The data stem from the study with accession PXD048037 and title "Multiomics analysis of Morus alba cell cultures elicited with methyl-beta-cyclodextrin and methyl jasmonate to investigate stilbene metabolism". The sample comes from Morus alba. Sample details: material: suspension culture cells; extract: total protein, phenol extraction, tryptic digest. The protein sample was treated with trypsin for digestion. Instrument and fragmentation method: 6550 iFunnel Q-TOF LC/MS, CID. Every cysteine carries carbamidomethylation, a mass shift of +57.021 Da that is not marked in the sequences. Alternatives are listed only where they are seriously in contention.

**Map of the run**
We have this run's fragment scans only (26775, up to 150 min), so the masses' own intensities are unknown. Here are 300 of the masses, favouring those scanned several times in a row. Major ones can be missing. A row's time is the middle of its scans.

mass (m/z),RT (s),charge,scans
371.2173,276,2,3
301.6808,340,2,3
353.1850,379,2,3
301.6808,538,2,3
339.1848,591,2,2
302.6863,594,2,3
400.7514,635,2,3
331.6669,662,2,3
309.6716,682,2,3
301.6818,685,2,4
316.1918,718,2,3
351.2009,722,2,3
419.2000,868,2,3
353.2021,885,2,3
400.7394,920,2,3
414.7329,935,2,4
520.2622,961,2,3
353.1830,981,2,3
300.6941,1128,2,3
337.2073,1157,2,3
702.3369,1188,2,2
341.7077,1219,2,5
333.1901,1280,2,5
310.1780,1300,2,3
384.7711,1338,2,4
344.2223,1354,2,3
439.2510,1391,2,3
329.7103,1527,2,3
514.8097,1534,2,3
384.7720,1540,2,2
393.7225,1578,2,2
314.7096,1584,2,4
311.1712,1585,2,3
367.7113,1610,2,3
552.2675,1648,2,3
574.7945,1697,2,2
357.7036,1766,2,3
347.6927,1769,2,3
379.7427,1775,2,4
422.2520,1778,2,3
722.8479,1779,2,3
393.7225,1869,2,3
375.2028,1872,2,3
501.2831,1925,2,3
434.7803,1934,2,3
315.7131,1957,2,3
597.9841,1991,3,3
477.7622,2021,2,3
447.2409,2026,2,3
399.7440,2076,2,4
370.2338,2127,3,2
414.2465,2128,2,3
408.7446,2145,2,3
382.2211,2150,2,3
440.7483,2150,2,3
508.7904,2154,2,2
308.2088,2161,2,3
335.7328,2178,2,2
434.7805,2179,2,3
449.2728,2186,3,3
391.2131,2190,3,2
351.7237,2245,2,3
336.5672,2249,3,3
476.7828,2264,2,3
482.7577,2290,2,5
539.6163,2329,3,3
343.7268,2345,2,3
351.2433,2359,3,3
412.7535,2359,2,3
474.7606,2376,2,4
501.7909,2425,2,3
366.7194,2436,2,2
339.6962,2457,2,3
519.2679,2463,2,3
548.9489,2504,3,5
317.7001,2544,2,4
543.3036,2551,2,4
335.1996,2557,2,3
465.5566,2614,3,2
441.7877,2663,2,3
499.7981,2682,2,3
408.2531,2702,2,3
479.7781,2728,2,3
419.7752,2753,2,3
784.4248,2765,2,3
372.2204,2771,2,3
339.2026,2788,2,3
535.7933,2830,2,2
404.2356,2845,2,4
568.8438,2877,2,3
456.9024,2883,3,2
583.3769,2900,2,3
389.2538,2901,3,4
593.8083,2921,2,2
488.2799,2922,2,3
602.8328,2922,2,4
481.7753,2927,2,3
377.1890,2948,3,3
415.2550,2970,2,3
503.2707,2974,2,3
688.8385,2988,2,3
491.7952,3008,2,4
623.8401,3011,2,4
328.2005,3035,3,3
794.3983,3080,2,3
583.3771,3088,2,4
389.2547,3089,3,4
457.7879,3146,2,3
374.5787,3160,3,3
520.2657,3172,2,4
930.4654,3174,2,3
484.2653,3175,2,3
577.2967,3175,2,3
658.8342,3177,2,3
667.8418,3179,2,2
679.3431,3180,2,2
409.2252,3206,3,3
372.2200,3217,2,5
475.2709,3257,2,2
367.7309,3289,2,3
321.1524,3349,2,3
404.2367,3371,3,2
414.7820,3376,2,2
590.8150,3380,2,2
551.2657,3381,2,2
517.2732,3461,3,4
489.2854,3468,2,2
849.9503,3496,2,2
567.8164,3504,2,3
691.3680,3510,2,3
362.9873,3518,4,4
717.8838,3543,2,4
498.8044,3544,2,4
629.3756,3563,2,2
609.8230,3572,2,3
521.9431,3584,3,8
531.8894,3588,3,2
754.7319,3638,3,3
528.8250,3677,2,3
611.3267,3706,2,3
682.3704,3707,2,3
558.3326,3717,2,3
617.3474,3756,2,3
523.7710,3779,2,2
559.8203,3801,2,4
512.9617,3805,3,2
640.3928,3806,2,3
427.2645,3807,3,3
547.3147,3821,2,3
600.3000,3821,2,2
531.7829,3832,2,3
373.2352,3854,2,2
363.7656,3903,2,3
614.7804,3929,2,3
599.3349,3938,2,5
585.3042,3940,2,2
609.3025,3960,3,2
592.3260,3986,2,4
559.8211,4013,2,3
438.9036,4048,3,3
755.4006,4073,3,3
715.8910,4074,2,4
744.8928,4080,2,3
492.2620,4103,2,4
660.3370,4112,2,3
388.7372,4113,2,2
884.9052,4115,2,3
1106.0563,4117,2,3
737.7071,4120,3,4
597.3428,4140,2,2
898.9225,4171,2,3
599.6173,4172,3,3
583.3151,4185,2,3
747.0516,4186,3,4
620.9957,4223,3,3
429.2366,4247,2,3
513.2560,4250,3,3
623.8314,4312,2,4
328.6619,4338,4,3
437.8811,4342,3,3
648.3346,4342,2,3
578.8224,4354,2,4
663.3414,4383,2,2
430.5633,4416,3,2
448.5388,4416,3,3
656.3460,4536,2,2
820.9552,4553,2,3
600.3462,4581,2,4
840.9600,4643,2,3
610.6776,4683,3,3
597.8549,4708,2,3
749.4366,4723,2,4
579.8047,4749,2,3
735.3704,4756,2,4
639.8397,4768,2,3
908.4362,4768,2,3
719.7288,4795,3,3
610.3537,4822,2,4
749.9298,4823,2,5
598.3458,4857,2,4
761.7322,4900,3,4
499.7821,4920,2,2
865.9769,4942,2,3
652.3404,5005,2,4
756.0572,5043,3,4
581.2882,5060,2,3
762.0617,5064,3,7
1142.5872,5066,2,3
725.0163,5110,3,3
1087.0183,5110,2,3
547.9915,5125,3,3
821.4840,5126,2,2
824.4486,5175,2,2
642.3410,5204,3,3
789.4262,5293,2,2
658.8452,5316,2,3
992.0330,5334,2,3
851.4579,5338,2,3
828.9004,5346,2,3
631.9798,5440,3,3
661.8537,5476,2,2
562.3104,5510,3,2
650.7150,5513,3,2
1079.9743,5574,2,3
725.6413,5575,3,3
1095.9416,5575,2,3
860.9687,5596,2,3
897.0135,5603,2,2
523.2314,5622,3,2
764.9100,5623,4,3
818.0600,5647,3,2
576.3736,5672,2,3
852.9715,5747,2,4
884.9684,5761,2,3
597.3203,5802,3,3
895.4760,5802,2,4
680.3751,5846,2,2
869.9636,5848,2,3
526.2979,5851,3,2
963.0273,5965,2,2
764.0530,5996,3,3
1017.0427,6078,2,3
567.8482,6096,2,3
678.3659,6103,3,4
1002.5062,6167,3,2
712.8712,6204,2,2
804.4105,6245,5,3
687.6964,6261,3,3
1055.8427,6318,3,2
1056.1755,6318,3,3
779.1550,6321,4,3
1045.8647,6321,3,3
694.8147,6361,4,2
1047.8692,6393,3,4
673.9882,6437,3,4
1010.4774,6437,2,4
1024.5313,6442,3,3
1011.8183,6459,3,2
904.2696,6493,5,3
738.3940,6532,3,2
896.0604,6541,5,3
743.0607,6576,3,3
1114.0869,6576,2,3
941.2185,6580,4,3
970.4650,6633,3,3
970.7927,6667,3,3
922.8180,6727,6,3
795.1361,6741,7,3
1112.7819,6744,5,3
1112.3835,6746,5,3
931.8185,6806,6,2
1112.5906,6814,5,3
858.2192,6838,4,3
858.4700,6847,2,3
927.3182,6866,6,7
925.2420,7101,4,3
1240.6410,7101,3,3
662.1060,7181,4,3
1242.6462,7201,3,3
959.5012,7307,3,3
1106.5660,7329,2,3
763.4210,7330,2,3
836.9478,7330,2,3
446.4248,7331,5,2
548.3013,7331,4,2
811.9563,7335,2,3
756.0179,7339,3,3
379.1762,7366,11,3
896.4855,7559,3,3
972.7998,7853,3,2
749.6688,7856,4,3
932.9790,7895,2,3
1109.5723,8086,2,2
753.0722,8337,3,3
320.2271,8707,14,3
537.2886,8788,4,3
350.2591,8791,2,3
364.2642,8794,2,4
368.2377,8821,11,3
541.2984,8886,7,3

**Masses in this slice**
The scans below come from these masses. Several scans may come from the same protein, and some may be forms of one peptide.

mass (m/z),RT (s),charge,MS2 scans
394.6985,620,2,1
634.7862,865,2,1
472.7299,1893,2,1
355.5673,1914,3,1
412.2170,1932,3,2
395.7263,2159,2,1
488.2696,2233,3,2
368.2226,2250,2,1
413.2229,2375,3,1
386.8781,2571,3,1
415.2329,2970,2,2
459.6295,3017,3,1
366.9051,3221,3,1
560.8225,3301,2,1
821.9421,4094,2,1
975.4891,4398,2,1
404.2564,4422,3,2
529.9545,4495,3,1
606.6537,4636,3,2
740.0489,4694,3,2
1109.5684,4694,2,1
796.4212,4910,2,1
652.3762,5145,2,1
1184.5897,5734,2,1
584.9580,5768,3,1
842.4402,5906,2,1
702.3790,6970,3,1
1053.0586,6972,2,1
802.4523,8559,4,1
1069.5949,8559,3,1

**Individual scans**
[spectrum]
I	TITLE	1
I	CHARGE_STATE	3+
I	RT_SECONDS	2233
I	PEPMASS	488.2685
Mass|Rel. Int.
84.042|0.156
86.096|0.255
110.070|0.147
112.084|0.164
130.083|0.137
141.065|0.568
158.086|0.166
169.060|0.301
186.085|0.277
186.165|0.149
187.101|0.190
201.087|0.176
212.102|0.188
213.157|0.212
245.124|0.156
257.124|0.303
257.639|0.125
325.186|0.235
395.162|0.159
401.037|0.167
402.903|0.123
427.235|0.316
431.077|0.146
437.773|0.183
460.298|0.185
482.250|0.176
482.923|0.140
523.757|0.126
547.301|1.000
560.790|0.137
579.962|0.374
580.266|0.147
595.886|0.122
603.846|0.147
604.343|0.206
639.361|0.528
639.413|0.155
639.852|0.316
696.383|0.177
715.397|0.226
Call: ANALIQHEWRPK
Estimated confidence: probable
Assigned peaks: 547.301 is y8^2 | 639.361 is y10^2 | 257.124 is b3 | 169.060 is b2-NH3 | 186.085 is b2 | 86.096 is immonium L/I | 715.397 is y5 | 604.343 is y9^2+i | 696.383 is y11^2 | 482.250 is y7-NH3^2 | 603.846 is y9^2 | 110.070 is immonium H | 523.757 is b9-NH3^2

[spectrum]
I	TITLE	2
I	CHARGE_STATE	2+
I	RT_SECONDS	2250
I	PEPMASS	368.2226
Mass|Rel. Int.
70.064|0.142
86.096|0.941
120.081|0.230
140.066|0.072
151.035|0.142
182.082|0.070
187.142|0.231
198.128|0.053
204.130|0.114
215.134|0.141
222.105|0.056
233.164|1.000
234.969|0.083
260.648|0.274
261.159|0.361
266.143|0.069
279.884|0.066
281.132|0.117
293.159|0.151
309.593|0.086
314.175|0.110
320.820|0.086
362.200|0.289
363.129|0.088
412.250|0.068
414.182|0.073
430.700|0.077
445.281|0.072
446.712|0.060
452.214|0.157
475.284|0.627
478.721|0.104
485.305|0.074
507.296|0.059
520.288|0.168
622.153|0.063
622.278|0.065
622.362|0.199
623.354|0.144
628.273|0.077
Call: LFALSGK
Estimated confidence: unlikely
Runners-up: LFLASGK - unlikely
Different peptides fit this precursor.
Assigned peaks under the best match: 233.164 is a2 | 86.096 is immonium L/I | 475.284 is y5 | 261.159 is b2 | 120.081 is immonium F | 622.362 is y6 | 445.281 is b4

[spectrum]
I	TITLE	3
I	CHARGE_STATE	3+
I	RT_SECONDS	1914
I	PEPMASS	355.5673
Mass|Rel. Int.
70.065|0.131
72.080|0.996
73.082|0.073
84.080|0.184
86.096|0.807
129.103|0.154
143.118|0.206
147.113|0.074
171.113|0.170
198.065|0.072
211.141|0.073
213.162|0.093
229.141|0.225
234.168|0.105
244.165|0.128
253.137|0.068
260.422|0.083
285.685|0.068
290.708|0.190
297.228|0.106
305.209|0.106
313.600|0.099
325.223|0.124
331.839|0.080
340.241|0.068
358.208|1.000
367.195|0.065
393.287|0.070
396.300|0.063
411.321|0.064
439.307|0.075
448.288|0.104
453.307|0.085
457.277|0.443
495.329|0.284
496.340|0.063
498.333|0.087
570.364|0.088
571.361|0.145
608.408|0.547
Call: AVKPVLVGGPK
Estimated confidence: confident
Assigned peaks: 358.208 is y4 | 72.080 is immonium V | 86.096 is immonium L/I | 608.408 is b6 | 457.277 is y5 | 495.329 is b5 | 229.141 is y5^2 | 143.118 is a2 | 84.080 is immonium K-NH3 | 171.113 is b2 | 129.103 is y1-H2O | 70.065 is immonium P | 244.165 is y2 | 325.223 is int(VKP) | 570.364 is y6 | 147.113 is y1 | 73.082 is immonium V+i | 285.685 is y6^2

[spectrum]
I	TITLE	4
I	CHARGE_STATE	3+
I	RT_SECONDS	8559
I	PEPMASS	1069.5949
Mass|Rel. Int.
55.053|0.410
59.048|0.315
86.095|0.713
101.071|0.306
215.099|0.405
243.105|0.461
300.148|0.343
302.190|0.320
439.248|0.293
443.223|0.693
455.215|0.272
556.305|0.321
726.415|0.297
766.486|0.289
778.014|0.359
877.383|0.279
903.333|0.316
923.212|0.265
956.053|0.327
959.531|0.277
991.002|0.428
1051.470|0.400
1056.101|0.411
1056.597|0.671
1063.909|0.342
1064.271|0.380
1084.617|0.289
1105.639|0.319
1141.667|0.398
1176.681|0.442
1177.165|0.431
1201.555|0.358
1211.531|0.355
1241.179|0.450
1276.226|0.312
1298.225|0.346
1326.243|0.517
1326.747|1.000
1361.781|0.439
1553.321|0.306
Call: LSNQLGLEAAVEATAEFLNK[+43.0058]AVKPVLVGGPK
Estimated confidence: unlikely
Runners-up: LSNQLGLEAAVEATAEFLNKAVKPVLVGGPK[+43.0058] - unlikely; LSNQLGLEAAVEATAEFLNKAVK[+43.0058]PVLVGGPK - unlikely
Localization is not certain.
Assigned peaks under the best match: 1326.747 is y26^2+i | 86.095 is immonium L/I | 443.223 is b4 | 1056.597 is y20^2+i | 1326.243 is y26^2 | 1241.179 is y24^2 | 1176.681 is y23^2 | 1056.101 is y20^2 | 1063.909 is p-NH3^3 | 956.053 is y18^2 | 556.305 is b5 | 1105.639 is y21^2 | 101.071 is immonium Q | 726.415 is b7 | 766.486 is y8

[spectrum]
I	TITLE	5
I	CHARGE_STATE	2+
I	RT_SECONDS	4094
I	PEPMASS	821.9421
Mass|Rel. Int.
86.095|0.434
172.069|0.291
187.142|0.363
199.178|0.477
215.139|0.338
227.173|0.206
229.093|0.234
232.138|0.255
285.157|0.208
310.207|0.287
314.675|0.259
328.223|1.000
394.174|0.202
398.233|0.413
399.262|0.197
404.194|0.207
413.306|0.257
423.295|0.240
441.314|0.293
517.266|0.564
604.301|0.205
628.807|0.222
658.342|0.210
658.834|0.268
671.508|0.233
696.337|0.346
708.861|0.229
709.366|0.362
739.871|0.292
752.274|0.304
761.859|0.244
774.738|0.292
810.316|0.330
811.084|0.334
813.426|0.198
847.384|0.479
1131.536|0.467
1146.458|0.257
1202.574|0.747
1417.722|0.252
Call: LITIAGNINESLGDGR
Estimated confidence: confident
Assigned peaks: 328.223 is b3 | 1202.574 is y12 | 517.266 is y5 | 847.384 is y8 | 199.178 is a2 | 1131.536 is y11 | 86.095 is immonium L/I | 709.366 is y14^2+i | 215.139 is int(IT) | 441.314 is b4 | 310.207 is b3-H2O | 232.138 is y2 | 423.295 is b4-H2O | 708.861 is y14^2 | 658.342 is y13^2 | 285.157 is int(GNI) | 404.194 is y4 | 227.173 is b2 | 604.301 is y6 | 813.426 is p-NH3^2 | 399.262 is int(ITIA)

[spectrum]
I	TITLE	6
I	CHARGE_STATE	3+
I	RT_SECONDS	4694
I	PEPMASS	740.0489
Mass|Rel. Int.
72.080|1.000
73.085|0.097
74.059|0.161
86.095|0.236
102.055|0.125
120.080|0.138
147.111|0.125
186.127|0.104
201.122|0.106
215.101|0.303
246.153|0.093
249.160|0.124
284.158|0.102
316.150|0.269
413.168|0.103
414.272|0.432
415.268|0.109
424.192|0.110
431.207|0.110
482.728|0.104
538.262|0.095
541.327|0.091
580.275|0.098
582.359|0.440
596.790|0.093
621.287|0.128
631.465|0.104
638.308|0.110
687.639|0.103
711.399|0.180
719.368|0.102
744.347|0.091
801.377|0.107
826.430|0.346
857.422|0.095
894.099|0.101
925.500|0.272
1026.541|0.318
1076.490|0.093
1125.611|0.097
Call: VDTNSNLFTTVTVDEPAPGLK
Estimated confidence: confident
Assigned peaks: 72.080 is immonium V | 582.359 is y6 | 414.272 is y4 | 826.430 is y8 | 1026.541 is y10 | 215.101 is b2 | 925.500 is y9 | 316.150 is b3 | 86.095 is immonium L/I | 711.399 is y7 | 74.059 is y1^2 | 120.080 is immonium F | 102.055 is immonium E | 147.111 is y1 | 201.122 is int(TV) | 413.168 is b4-NH3 | 1125.611 is y11 | 1076.490 is b10-NH3 | 744.347 is b7

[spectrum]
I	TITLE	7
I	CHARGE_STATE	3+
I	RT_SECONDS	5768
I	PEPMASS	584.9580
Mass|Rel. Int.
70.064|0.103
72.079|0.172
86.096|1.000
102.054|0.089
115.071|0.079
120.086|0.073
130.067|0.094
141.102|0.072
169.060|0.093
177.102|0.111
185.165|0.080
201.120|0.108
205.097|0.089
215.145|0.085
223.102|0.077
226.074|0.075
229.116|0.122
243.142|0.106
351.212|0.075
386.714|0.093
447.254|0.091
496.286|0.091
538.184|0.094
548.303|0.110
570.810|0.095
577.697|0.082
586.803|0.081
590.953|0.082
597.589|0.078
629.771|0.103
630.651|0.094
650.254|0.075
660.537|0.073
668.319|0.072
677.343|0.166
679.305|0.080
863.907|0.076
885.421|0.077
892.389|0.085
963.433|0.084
Call: YEDELIEAIETATGAK
Estimated confidence: probable
Assigned peaks: 86.096 is immonium L/I | 677.343 is y7 | 548.303 is y6 | 201.120 is y2-NH3 | 386.714 is y8-H2O^2 | 447.254 is y5 | 102.054 is immonium E | 892.389 is b7 | 963.433 is b8 | 650.254 is b5

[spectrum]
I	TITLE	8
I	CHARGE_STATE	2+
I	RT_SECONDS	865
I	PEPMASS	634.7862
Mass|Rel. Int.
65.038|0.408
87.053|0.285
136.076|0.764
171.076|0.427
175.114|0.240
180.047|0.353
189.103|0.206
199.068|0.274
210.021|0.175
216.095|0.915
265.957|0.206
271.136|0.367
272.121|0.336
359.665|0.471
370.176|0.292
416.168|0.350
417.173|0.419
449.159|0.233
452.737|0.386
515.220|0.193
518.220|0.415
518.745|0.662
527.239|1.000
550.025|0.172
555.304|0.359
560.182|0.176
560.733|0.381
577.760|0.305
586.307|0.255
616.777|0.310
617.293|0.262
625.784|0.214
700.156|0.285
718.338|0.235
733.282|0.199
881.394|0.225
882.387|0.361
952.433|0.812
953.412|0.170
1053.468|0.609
Call: NTTAYENYHR
Estimated confidence: confident
Assigned peaks: 527.239 is y8^2 | 216.095 is b2 | 952.433 is y7 | 136.076 is immonium Y | 1053.468 is y8 | 359.665 is y5^2 | 577.760 is y9^2 | 370.176 is b4-H2O | 199.068 is b2-NH3 | 175.114 is y1 | 718.338 is y5 | 881.394 is y6 | 625.784 is p-H2O^2

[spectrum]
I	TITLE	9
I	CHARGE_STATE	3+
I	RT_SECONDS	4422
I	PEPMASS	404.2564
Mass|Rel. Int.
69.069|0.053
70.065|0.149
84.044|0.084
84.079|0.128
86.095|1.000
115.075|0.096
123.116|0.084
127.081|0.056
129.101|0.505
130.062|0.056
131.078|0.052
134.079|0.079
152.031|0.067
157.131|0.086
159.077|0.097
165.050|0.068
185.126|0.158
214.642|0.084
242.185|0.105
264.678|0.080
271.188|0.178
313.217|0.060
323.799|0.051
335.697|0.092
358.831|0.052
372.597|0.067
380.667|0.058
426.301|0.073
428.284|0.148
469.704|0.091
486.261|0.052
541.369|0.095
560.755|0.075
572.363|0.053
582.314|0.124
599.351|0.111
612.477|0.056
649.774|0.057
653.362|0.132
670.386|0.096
Call: SAK[+43.0058]VGLALALKP
Estimated confidence: unlikely
Assigned peaks: 86.095 is immonium L/I | 271.188 is y5^2 | 185.126 is int(LA) | 70.065 is immonium P | 428.284 is y4 | 653.362 is b7-NH3 | 84.079 is immonium K-NH3 | 599.351 is b6 | 242.185 is int(LK) | 159.077 is b2 | 670.386 is b7 | 541.369 is y5 | 335.697 is b7^2 | 486.261 is b5

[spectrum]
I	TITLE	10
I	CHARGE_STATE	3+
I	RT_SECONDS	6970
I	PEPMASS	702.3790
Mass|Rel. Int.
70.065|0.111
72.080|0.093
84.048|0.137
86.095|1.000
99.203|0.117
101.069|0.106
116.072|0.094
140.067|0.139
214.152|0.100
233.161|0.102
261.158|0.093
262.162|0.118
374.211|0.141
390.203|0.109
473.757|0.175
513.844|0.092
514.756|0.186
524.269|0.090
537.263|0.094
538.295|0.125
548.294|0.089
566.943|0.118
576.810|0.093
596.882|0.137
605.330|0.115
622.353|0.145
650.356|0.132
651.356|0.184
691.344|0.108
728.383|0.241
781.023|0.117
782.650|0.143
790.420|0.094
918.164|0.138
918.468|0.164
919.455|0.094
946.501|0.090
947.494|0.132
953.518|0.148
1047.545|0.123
Call: LFEFLPQAIQEQLMLER
Estimated confidence: probable
Assigned peaks: 86.095 is immonium L/I | 728.383 is y12^2 | 514.756 is y8-H2O^2 | 918.468 is y7 | 650.356 is b5 | 538.295 is int(PQAIQ) | 70.065 is immonium P | 390.203 is b3 | 233.161 is a2 | 537.263 is b4 | 261.158 is b2 | 946.501 is b8 | 548.294 is y4

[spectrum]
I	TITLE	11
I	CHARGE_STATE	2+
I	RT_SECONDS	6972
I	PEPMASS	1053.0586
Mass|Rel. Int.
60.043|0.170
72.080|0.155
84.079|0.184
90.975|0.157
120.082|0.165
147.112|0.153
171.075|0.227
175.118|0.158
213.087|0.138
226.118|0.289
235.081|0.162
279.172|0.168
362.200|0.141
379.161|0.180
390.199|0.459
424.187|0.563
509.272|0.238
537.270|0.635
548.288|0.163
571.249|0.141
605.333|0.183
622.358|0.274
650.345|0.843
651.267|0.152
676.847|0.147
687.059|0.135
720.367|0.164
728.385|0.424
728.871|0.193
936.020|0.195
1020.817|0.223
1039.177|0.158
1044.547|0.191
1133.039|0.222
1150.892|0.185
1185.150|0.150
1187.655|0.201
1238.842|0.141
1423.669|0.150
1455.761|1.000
The same neutral mass as scan 10, in a different charge state and at about the same time. The peaks in common include scan 10's b3, b4, b5, y4 and y12^2.
Call: LFEFLPQAIQEQLMLER
Estimated confidence: probable
Assigned peaks: 1455.761 is y12 | 650.345 is b5 | 537.270 is b4 | 424.187 is int(FEF) | 390.199 is b3 | 728.385 is y12^2 | 226.118 is int(PQ) | 622.358 is a5 | 509.272 is a4 | 1187.655 is b10 | 1044.547 is p-NH3^2 | 120.082 is immonium F | 548.288 is y4 | 175.118 is y1

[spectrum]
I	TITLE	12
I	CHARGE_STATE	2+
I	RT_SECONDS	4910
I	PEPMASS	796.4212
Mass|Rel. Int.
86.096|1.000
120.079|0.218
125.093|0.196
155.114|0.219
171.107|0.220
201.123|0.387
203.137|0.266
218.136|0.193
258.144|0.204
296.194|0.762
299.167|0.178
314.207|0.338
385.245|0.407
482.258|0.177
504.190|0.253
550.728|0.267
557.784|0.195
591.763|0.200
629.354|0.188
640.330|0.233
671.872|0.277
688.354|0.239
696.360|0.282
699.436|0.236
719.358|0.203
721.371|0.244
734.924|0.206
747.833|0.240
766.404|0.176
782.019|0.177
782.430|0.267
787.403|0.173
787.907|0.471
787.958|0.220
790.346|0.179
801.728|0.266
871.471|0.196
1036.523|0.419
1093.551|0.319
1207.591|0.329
Call: VTIANGPAFGCILMK
Estimated confidence: probable
Assigned peaks: 86.096 is immonium L/I | 296.194 is b3-H2O | 787.907 is p-NH3^2 | 1036.523 is y9 | 385.245 is b4 | 201.123 is b2 | 314.207 is b3 | 1207.591 is y11 | 1093.551 is y10 | 696.360 is y13^2 | 721.371 is y6 | 120.079 is immonium F | 871.471 is b9 | 482.258 is b5-NH3

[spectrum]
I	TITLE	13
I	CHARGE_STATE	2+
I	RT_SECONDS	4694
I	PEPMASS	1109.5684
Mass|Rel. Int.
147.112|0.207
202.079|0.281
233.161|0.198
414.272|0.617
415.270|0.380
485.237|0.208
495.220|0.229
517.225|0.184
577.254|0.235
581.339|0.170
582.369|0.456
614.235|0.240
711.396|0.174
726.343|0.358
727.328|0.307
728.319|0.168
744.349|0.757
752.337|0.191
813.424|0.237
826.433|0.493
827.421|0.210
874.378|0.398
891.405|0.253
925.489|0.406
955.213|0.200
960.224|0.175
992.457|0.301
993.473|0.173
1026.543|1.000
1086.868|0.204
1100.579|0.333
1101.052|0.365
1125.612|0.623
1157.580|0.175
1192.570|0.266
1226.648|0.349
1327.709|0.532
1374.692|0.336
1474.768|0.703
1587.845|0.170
Same neutral mass as scan 6, in a different charge state and at about the same time. Shared peaks include scan 6's y1, y4, y6, y7, y8, y9, y10 and y11.
Call: VDTNSNLFTTVTVDEPAPGLK
Estimated confidence: confident
Assigned peaks: 1026.543 is y10 | 744.349 is b7 | 1474.768 is y14 | 1125.612 is y11 | 414.272 is y4 | 1327.709 is y13 | 826.433 is y8 | 582.369 is y6 | 925.489 is y9 | 874.378 is b8-NH3 | 1101.052 is p-NH3^2 | 726.343 is b7-H2O | 1226.648 is y12 | 1374.692 is b13-H2O | 1100.579 is p-H2O^2 | 727.328 is b7-NH3 | 992.457 is b9 | 202.079 is int(NS) | 1192.570 is b11 | 891.405 is b8 | 614.235 is b6-NH3 | 147.112 is y1 | 517.225 is b5 | 711.396 is y7 | 1587.845 is y15

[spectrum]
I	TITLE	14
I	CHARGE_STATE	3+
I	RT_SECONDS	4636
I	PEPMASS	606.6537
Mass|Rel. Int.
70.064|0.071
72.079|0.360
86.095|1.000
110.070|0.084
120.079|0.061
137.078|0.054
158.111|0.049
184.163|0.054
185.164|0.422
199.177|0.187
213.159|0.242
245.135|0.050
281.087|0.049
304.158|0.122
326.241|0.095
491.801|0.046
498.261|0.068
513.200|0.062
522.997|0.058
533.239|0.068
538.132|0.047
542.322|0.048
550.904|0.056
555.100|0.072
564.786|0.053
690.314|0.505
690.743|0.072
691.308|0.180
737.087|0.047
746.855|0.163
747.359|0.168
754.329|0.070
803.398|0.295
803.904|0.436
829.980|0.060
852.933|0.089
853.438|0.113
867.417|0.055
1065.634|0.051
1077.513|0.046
Call: IVIIPDHYIFTSDER
Estimated confidence: confident
Assigned peaks: 86.095 is immonium L/I | 690.314 is y11^2 | 803.904 is y13^2+i | 185.164 is a2 | 72.079 is immonium V | 803.398 is y13^2 | 213.159 is b2 | 747.359 is y12^2+i | 746.855 is y12^2 | 304.158 is y2 | 853.438 is y14^2+i | 326.241 is b3 | 852.933 is y14^2 | 110.070 is immonium H | 70.064 is immonium P | 754.329 is y6 | 120.079 is immonium F | 867.417 is y7

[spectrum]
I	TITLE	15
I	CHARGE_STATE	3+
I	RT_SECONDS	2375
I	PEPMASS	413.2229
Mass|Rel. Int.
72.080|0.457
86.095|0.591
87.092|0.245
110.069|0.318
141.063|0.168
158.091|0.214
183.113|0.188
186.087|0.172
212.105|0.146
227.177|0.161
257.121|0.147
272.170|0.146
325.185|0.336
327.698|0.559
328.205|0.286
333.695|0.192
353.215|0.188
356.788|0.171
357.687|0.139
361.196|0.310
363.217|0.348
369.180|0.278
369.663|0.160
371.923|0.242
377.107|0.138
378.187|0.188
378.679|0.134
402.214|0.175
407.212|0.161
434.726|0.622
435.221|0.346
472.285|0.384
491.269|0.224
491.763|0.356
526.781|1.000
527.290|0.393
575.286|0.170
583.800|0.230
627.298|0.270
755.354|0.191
Compared with scan 1, the neutral mass is about 225.14 Da lighter. The peaks in common include that scan's b2 and b3. Moved by the same mass, divided by the ion's charge: that scan's y8^2 to 434.726 (y6^2 here), y9^2 to 491.269 (y7^2 here), y10^2 to 526.781 (y8^2 here).
Call: ANALIQHEWR
Estimated confidence: probable
Assigned peaks: 526.781 is y8^2 | 434.726 is y6^2 | 86.095 is immonium L/I | 110.069 is immonium H | 361.196 is y2 | 369.180 is y5-H2O^2 | 627.298 is y4 | 583.800 is y9^2 | 491.269 is y7^2 | 158.091 is a2 | 755.354 is y5 | 378.187 is y5^2 | 186.087 is b2 | 575.286 is y9-NH3^2 | 407.212 is p-H2O^3 | 227.177 is int(LI) | 369.663 is y5-NH3^2 | 257.121 is b3

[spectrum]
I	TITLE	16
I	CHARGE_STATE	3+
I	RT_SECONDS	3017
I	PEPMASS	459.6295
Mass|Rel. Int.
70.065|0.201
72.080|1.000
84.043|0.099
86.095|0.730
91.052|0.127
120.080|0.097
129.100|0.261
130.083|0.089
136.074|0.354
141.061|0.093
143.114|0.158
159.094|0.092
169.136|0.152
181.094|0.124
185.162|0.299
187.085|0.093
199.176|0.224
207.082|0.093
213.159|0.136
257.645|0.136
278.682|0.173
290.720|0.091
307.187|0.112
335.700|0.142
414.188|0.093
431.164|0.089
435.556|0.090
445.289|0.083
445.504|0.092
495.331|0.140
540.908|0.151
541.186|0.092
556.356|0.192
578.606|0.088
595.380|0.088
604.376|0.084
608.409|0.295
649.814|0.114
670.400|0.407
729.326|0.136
Call: AVKPVLVGGPK[+43.0058]LR
Estimated confidence: possible
Assigned peaks: 72.080 is immonium V | 86.095 is immonium L/I | 670.400 is y6 | 608.409 is b6 | 70.065 is immonium P | 556.356 is y4 | 278.682 is y4^2 | 335.700 is y6^2 | 495.331 is b5 | 213.159 is int(VL) | 307.187 is y5^2 | 595.380 is y11-NH3^2

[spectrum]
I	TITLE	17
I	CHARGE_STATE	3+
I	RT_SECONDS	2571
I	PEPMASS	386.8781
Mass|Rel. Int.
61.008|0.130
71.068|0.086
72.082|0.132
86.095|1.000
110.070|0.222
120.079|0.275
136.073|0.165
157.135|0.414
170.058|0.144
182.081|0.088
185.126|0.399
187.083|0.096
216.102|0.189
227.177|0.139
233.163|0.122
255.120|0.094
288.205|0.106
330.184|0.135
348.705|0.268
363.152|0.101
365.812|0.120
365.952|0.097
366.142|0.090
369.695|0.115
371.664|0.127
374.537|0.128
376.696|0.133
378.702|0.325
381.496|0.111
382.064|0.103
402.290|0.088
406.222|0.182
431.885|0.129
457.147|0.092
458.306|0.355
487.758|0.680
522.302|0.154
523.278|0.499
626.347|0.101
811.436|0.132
Call: LAYDTHGIIR
Estimated confidence: probable
Assigned peaks: 86.095 is immonium L/I | 487.758 is y8^2 | 523.278 is y9^2 | 157.135 is a2 | 185.126 is b2 | 458.306 is y4 | 348.705 is y6^2 | 110.070 is immonium H | 406.222 is y7^2 | 136.073 is immonium Y | 330.184 is b3-H2O | 811.436 is y7 | 288.205 is y2

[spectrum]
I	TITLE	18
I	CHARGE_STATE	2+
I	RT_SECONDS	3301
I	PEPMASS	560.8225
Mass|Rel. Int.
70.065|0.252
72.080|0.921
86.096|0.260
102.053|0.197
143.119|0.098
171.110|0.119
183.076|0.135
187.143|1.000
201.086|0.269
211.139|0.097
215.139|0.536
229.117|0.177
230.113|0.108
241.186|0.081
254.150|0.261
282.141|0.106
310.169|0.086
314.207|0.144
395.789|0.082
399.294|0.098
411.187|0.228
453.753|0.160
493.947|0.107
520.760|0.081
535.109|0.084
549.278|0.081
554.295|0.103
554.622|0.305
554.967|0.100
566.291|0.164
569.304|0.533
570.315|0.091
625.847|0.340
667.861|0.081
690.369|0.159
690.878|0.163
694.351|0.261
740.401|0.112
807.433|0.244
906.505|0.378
Call: TIVLQYEVR
Estimated confidence: confident
Assigned peaks: 187.143 is a2 | 72.080 is immonium V | 215.139 is b2 | 906.505 is y7 | 694.351 is y5 | 86.096 is immonium L/I | 807.433 is y6 | 229.117 is int(EV) | 566.291 is y4 | 453.753 is y7^2 | 314.207 is b3

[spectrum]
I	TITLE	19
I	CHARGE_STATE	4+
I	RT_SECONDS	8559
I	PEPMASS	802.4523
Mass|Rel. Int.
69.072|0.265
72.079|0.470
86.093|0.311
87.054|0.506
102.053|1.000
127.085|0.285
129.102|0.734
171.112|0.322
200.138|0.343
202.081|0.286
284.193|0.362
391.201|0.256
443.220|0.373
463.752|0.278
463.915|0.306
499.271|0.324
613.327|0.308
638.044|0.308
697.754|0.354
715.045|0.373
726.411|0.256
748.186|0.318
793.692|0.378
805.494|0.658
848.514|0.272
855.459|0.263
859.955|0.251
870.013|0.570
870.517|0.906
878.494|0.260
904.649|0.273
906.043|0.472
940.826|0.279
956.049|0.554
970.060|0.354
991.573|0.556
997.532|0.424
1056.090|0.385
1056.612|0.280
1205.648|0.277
Call: no confident match

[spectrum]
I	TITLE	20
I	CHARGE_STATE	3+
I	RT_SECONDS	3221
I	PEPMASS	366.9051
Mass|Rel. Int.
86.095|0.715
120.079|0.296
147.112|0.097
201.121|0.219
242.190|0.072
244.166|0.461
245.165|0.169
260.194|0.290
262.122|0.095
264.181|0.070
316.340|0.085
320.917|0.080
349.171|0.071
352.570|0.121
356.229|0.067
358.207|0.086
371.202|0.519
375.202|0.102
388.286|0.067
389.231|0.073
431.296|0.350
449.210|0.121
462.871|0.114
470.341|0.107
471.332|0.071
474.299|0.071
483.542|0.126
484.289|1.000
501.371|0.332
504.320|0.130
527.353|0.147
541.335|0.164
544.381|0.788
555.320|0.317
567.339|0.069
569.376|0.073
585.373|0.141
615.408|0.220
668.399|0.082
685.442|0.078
Call: ALADLALK[+43.0058]LK
Estimated confidence: probable
Assigned peaks: 544.381 is y4 | 86.095 is immonium L/I | 431.296 is y3 | 555.320 is b6 | 260.194 is y2 | 615.408 is y5 | 527.353 is y4-NH3 | 147.112 is y1 | 668.399 is b7 | 264.181 is y4-NH3^2 | 356.229 is int(ALK[+43.0058])

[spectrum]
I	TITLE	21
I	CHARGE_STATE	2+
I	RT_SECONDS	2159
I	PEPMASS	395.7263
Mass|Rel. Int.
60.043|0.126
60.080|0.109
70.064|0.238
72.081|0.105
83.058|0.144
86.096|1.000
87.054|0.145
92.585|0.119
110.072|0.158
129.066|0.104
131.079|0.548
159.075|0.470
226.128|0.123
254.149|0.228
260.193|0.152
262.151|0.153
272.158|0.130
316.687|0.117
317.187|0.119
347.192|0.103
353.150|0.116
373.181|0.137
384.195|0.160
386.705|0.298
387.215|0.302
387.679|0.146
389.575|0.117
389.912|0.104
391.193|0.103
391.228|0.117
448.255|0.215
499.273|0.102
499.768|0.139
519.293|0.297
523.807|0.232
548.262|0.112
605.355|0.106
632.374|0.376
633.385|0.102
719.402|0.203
Call: ASLAPGFK
Estimated confidence: possible
Assigned peaks: 86.096 is immonium L/I | 131.079 is a2 | 159.075 is b2 | 632.374 is y6 | 387.215 is p-NH3^2 | 519.293 is y5 | 70.064 is immonium P | 254.149 is b3-H2O | 448.255 is y4 | 719.402 is y7 | 272.158 is b3 | 60.043 is immonium S | 316.687 is y6^2

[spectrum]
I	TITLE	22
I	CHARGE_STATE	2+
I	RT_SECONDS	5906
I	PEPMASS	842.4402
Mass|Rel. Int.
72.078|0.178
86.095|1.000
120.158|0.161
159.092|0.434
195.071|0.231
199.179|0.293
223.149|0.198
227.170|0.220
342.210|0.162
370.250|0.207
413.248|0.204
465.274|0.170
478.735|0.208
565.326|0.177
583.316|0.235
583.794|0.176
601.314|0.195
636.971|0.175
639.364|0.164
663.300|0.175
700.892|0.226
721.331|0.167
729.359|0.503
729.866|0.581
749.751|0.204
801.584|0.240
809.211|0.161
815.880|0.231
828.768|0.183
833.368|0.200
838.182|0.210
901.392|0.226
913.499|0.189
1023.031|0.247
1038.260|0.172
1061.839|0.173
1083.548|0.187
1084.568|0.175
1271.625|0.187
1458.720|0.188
Call: LIWSTQFENFLASK
Estimated confidence: probable
Assigned peaks: 86.095 is immonium L/I | 729.866 is y12^2+i | 729.359 is y12^2 | 159.092 is immonium W | 199.179 is a2 | 583.316 is b5-H2O | 413.248 is b3 | 1271.625 is y11 | 1083.548 is y9 | 565.326 is y5 | 583.794 is y10-H2O^2

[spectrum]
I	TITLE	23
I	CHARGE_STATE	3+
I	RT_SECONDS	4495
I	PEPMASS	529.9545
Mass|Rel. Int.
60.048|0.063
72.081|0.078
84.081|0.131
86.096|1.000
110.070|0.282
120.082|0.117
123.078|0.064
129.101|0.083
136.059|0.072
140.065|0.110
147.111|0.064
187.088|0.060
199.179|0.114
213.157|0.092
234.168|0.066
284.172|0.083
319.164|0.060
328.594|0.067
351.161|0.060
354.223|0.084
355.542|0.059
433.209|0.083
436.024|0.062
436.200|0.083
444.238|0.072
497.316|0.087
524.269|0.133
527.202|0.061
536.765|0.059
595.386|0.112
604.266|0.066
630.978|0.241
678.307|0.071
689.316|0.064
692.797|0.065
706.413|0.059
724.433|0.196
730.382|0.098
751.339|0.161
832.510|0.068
Call: KDSLCFIEVIVHK
Estimated confidence: confident
Assigned peaks: 86.096 is immonium L/I | 110.070 is immonium H | 724.433 is y6 | 751.339 is b6 | 524.269 is p-NH3^3 | 84.081 is immonium K-NH3 | 120.082 is immonium F | 595.386 is y5 | 730.382 is y12^2 | 213.157 is int(VI) | 284.172 is y2 | 129.101 is y1-H2O | 72.081 is immonium V | 444.238 is b4 | 604.266 is b5 | 147.111 is y1 | 706.413 is y6-H2O

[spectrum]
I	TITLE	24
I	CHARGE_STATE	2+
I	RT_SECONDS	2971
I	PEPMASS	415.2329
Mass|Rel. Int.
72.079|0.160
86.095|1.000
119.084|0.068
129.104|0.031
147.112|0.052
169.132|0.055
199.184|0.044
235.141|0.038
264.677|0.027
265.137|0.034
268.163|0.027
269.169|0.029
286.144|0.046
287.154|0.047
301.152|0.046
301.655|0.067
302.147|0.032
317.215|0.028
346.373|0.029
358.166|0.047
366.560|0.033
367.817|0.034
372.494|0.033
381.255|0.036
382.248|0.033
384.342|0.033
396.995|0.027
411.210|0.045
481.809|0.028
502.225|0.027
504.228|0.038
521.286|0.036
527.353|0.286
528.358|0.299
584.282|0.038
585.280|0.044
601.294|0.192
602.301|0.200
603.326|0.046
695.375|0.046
Call: no peptide assigned

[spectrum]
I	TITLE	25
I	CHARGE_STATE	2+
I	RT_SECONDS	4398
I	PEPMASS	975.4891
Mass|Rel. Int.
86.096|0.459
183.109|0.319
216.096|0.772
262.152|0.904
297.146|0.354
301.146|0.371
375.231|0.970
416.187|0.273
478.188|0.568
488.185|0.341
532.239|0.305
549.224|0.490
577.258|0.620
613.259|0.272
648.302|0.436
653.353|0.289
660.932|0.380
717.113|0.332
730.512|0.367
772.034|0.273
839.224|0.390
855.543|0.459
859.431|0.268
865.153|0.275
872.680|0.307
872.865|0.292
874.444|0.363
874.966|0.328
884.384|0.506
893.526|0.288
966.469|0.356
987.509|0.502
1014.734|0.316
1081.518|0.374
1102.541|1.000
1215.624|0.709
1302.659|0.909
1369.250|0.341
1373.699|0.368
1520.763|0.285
Call: VDSQFASLDLNNDGVLSR
Estimated confidence: confident
Assigned peaks: 1102.541 is y10 | 375.231 is y3 | 1302.659 is y12 | 262.152 is y2 | 216.096 is int(SQ) | 1215.624 is y11 | 577.258 is b5 | 478.188 is int(DSQF) | 987.509 is y9 | 86.096 is immonium L/I | 648.302 is b6 | 1373.699 is y13 | 874.444 is y8 | 966.469 is p-H2O^2 | 1520.763 is y14 | 859.431 is y16-H2O^2

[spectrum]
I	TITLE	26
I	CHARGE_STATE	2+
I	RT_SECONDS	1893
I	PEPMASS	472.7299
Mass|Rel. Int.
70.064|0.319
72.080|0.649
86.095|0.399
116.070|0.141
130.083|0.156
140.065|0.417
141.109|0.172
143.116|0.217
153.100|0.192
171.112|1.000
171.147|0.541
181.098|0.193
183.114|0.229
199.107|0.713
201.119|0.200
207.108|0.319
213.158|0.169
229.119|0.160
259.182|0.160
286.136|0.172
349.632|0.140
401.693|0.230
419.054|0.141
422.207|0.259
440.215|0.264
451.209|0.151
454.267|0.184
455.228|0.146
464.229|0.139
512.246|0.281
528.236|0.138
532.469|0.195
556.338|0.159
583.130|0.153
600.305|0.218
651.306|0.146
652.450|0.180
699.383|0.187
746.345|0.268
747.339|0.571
Call: TPSFSSYR
Estimated confidence: probable
Assigned peaks: 171.112 is a2 | 199.107 is b2 | 70.064 is immonium P | 512.246 is y4 | 746.345 is y6 | 422.207 is y7^2 | 181.098 is b2-H2O | 286.136 is b3

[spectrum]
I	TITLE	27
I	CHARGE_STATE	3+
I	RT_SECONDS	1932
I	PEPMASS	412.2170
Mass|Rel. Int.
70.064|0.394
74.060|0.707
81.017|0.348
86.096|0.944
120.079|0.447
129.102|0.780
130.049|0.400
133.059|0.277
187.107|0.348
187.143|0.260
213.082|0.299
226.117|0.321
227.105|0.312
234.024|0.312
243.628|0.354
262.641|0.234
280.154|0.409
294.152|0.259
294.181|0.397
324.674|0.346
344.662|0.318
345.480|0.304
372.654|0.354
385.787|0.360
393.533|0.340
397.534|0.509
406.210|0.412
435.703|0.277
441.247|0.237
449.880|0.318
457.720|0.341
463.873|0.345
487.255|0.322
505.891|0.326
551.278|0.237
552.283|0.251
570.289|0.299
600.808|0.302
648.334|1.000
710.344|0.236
Call: DKIETPEQFK
Estimated confidence: confident
Assigned peaks: 648.334 is y5 | 86.096 is immonium L/I | 129.102 is y1-H2O | 74.060 is y1^2 | 120.079 is immonium F | 406.210 is p-H2O^3 | 294.181 is y2 | 70.064 is immonium P | 243.628 is b4^2 | 324.674 is y5^2 | 487.255 is y8-H2O^2 | 226.117 is b2-H2O | 227.105 is b2-NH3 | 294.152 is b5^2 | 551.278 is y4

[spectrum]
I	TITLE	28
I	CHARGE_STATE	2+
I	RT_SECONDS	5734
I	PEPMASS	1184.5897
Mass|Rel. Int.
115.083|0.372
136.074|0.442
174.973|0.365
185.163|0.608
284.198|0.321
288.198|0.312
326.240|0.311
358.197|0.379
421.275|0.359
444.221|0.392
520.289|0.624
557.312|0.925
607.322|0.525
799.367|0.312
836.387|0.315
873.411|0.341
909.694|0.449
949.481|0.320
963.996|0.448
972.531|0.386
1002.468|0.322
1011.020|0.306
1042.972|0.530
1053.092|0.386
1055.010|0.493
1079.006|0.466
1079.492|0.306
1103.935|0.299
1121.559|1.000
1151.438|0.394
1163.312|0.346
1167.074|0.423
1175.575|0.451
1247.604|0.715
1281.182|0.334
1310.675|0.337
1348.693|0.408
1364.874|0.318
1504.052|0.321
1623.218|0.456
Call: VIACIGDGSFQVTAQDVSTMLR
Estimated confidence: probable
Assigned peaks: 1121.559 is y10 | 557.312 is b5 | 1247.604 is b12 | 520.289 is y4 | 185.163 is a2 | 1042.972 is y19^2 | 607.322 is y5 | 1175.575 is p-H2O^2 | 1348.693 is y12 | 444.221 is b4 | 873.411 is b9 | 1002.468 is b10-H2O | 284.198 is b3 | 949.481 is y8 | 288.198 is y2

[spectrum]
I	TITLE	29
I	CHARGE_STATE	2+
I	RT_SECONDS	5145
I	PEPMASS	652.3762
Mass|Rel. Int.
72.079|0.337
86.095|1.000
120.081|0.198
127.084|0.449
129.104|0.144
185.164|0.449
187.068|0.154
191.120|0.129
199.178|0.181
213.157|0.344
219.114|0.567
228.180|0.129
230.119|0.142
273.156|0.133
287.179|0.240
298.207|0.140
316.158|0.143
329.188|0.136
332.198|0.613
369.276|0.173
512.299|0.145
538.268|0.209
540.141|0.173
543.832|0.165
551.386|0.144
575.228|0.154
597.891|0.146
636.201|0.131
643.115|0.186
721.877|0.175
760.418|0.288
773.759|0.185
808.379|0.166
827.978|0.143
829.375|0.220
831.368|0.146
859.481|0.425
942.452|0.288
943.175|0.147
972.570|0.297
Call: KISSKDSLLANK
Estimated confidence: possible
Assigned peaks: 86.095 is immonium L/I | 332.198 is y3 | 859.481 is b8 | 972.570 is b9 | 760.418 is y7 | 129.104 is y1-H2O

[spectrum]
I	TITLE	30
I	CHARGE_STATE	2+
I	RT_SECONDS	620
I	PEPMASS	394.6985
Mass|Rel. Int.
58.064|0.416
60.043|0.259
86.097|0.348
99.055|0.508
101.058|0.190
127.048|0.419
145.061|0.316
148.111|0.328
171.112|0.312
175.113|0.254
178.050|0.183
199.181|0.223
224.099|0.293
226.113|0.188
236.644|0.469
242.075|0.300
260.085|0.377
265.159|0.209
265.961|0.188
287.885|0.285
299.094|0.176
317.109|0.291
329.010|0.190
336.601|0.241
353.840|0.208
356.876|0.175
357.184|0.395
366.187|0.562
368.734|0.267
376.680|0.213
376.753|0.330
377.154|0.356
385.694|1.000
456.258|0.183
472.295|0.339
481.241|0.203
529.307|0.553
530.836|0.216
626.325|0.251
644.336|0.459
Call: GSDGPISR
Estimated confidence: probable
Assigned peaks: 385.694 is p-H2O^2 | 366.187 is y7^2 | 529.307 is y5 | 236.644 is y4^2 | 644.336 is y6 | 127.048 is b2-H2O | 357.184 is y7-H2O^2 | 260.085 is b3 | 86.097 is immonium L/I | 472.295 is y4 | 145.061 is b2 | 242.075 is b3-H2O | 317.109 is b4 | 60.043 is immonium S | 626.325 is y6-H2O | 265.159 is y5^2 | 299.094 is b4-H2O

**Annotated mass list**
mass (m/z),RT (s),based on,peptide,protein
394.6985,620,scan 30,GSDGPISR,BAG family molecular chaperone regulator 7 (W9S1M7)
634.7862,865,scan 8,NTTAYENYHR,pyruvate decarboxylase (W9QRW2)
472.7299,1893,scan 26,TPSFSSYR,BAG family molecular chaperone regulator 7 (W9S1M7)
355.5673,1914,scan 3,AVKPVLVGGPK,pyruvate decarboxylase (W9QRW2)
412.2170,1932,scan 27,DKIETPEQFK,PFP-BETA
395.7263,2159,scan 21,ASLAPGFK (only a guess),"E1 ubiquitin-activating enzyme (W9QQR2), if the peptide is right"
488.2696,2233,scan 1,ANALIQHEWRPK,Mitochondrial outer membrane protein porin of 34 kDa (W9QZM5)
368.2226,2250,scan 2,LFALSGK (only a guess),-
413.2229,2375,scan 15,ANALIQHEWR,Mitochondrial outer membrane protein porin of 34 kDa (W9QZM5)
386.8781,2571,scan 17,LAYDTHGIIR,transaldolase (W9RGJ1)
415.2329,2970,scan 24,unknown,-
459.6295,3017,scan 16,AVKPVLVGGPK[+43.0058]LR (only a guess),"pyruvate decarboxylase (W9QRW2), if the peptide is right"
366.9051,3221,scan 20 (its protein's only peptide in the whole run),ALADLALK[+43.0058]LK,Glycosyltransferase (W9SSJ3) (rests on one peptide)
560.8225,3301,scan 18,TIVLQYEVR,Calnexin homolog (W9S9M2)
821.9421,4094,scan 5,LITIAGNINESLGDGR,E1 ubiquitin-activating enzyme (W9QQR2)
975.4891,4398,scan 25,VDSQFASLDLNNDGVLSR,EF-hand domain-containing protein (W9RFZ5)
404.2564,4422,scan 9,SAK[+43.0058]VGLALALKP (only a guess),"Mitochondrial outer membrane protein porin of 34 kDa (W9QZM5), if the peptide is right"
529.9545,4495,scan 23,KDSLCFIEVIVHK,pyruvate decarboxylase (W9QRW2)
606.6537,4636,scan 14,IVIIPDHYIFTSDER,3-isopropylmalate dehydratase (W9RYX0)
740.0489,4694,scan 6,VDTNSNLFTTVTVDEPAPGLK,Mitochondrial outer membrane protein porin of 34 kDa (W9QZM5)
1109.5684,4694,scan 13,VDTNSNLFTTVTVDEPAPGLK,Mitochondrial outer membrane protein porin of 34 kDa (W9QZM5)
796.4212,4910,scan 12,VTIANGPAFGCILMK,pyruvate decarboxylase (W9QRW2)
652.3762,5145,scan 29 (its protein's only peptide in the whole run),KISSKDSLLANK (uncertain),"non-specific serine/threonine protein kinase (W9RD63), if the peptide is right (rests on one peptide)"
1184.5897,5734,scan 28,VIACIGDGSFQVTAQDVSTMLR,pyruvate decarboxylase (W9QRW2)
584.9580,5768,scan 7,YEDELIEAIETATGAK,pyruvate decarboxylase (W9QRW2)
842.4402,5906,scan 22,LIWSTQFENFLASK,"2-oxoglutarate dehydrogenase, mitochondrial (W9R2F3)"
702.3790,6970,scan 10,LFEFLPQAIQEQLMLER,PFP-BETA
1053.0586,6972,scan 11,LFEFLPQAIQEQLMLER,PFP-BETA
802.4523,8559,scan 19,unknown,-
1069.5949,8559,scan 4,LSNQLGLEAAVEATAEFLNK[+43.0058]AVKPVLVGGPK (only a guess),"pyruvate decarboxylase (W9QRW2), if the peptide is right"

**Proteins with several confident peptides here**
- Scans 1, 6, 13 and 15: 3 peptides of Mitochondrial outer membrane protein porin of 34 kDa (L484_001516, W9QZM5, Morus notabilis). These scans cover residues 71-91 and 237-248 of its 276 residues. Scan 9 may belong here too.
- Scans 3, 7, 8, 12, 23 and 28: 6 peptides of pyruvate decarboxylase (L484_012030, W9QRW2, Morus notabilis). These scans cover residues 252-262, 355-369, 382-391, 477-498 and 553-581 of its 606 residues. Scans 4 and 16 may belong here too.
- Scans 10, 11 and 27: 2 peptides of Pyrophosphate--fructose 6-phosphate 1-phosphotransferase subunit beta (PFP-BETA, W9RHD5, Morus notabilis). These scans cover residues 168-177 and 375-391 of its 565 residues.
- Scans 26 and 30: 2 peptides of BAG family molecular chaperone regulator 7 (L484_003384, W9S1M7, Morus notabilis). These scans cover residues 82-89 and 184-191 of its 416 residues.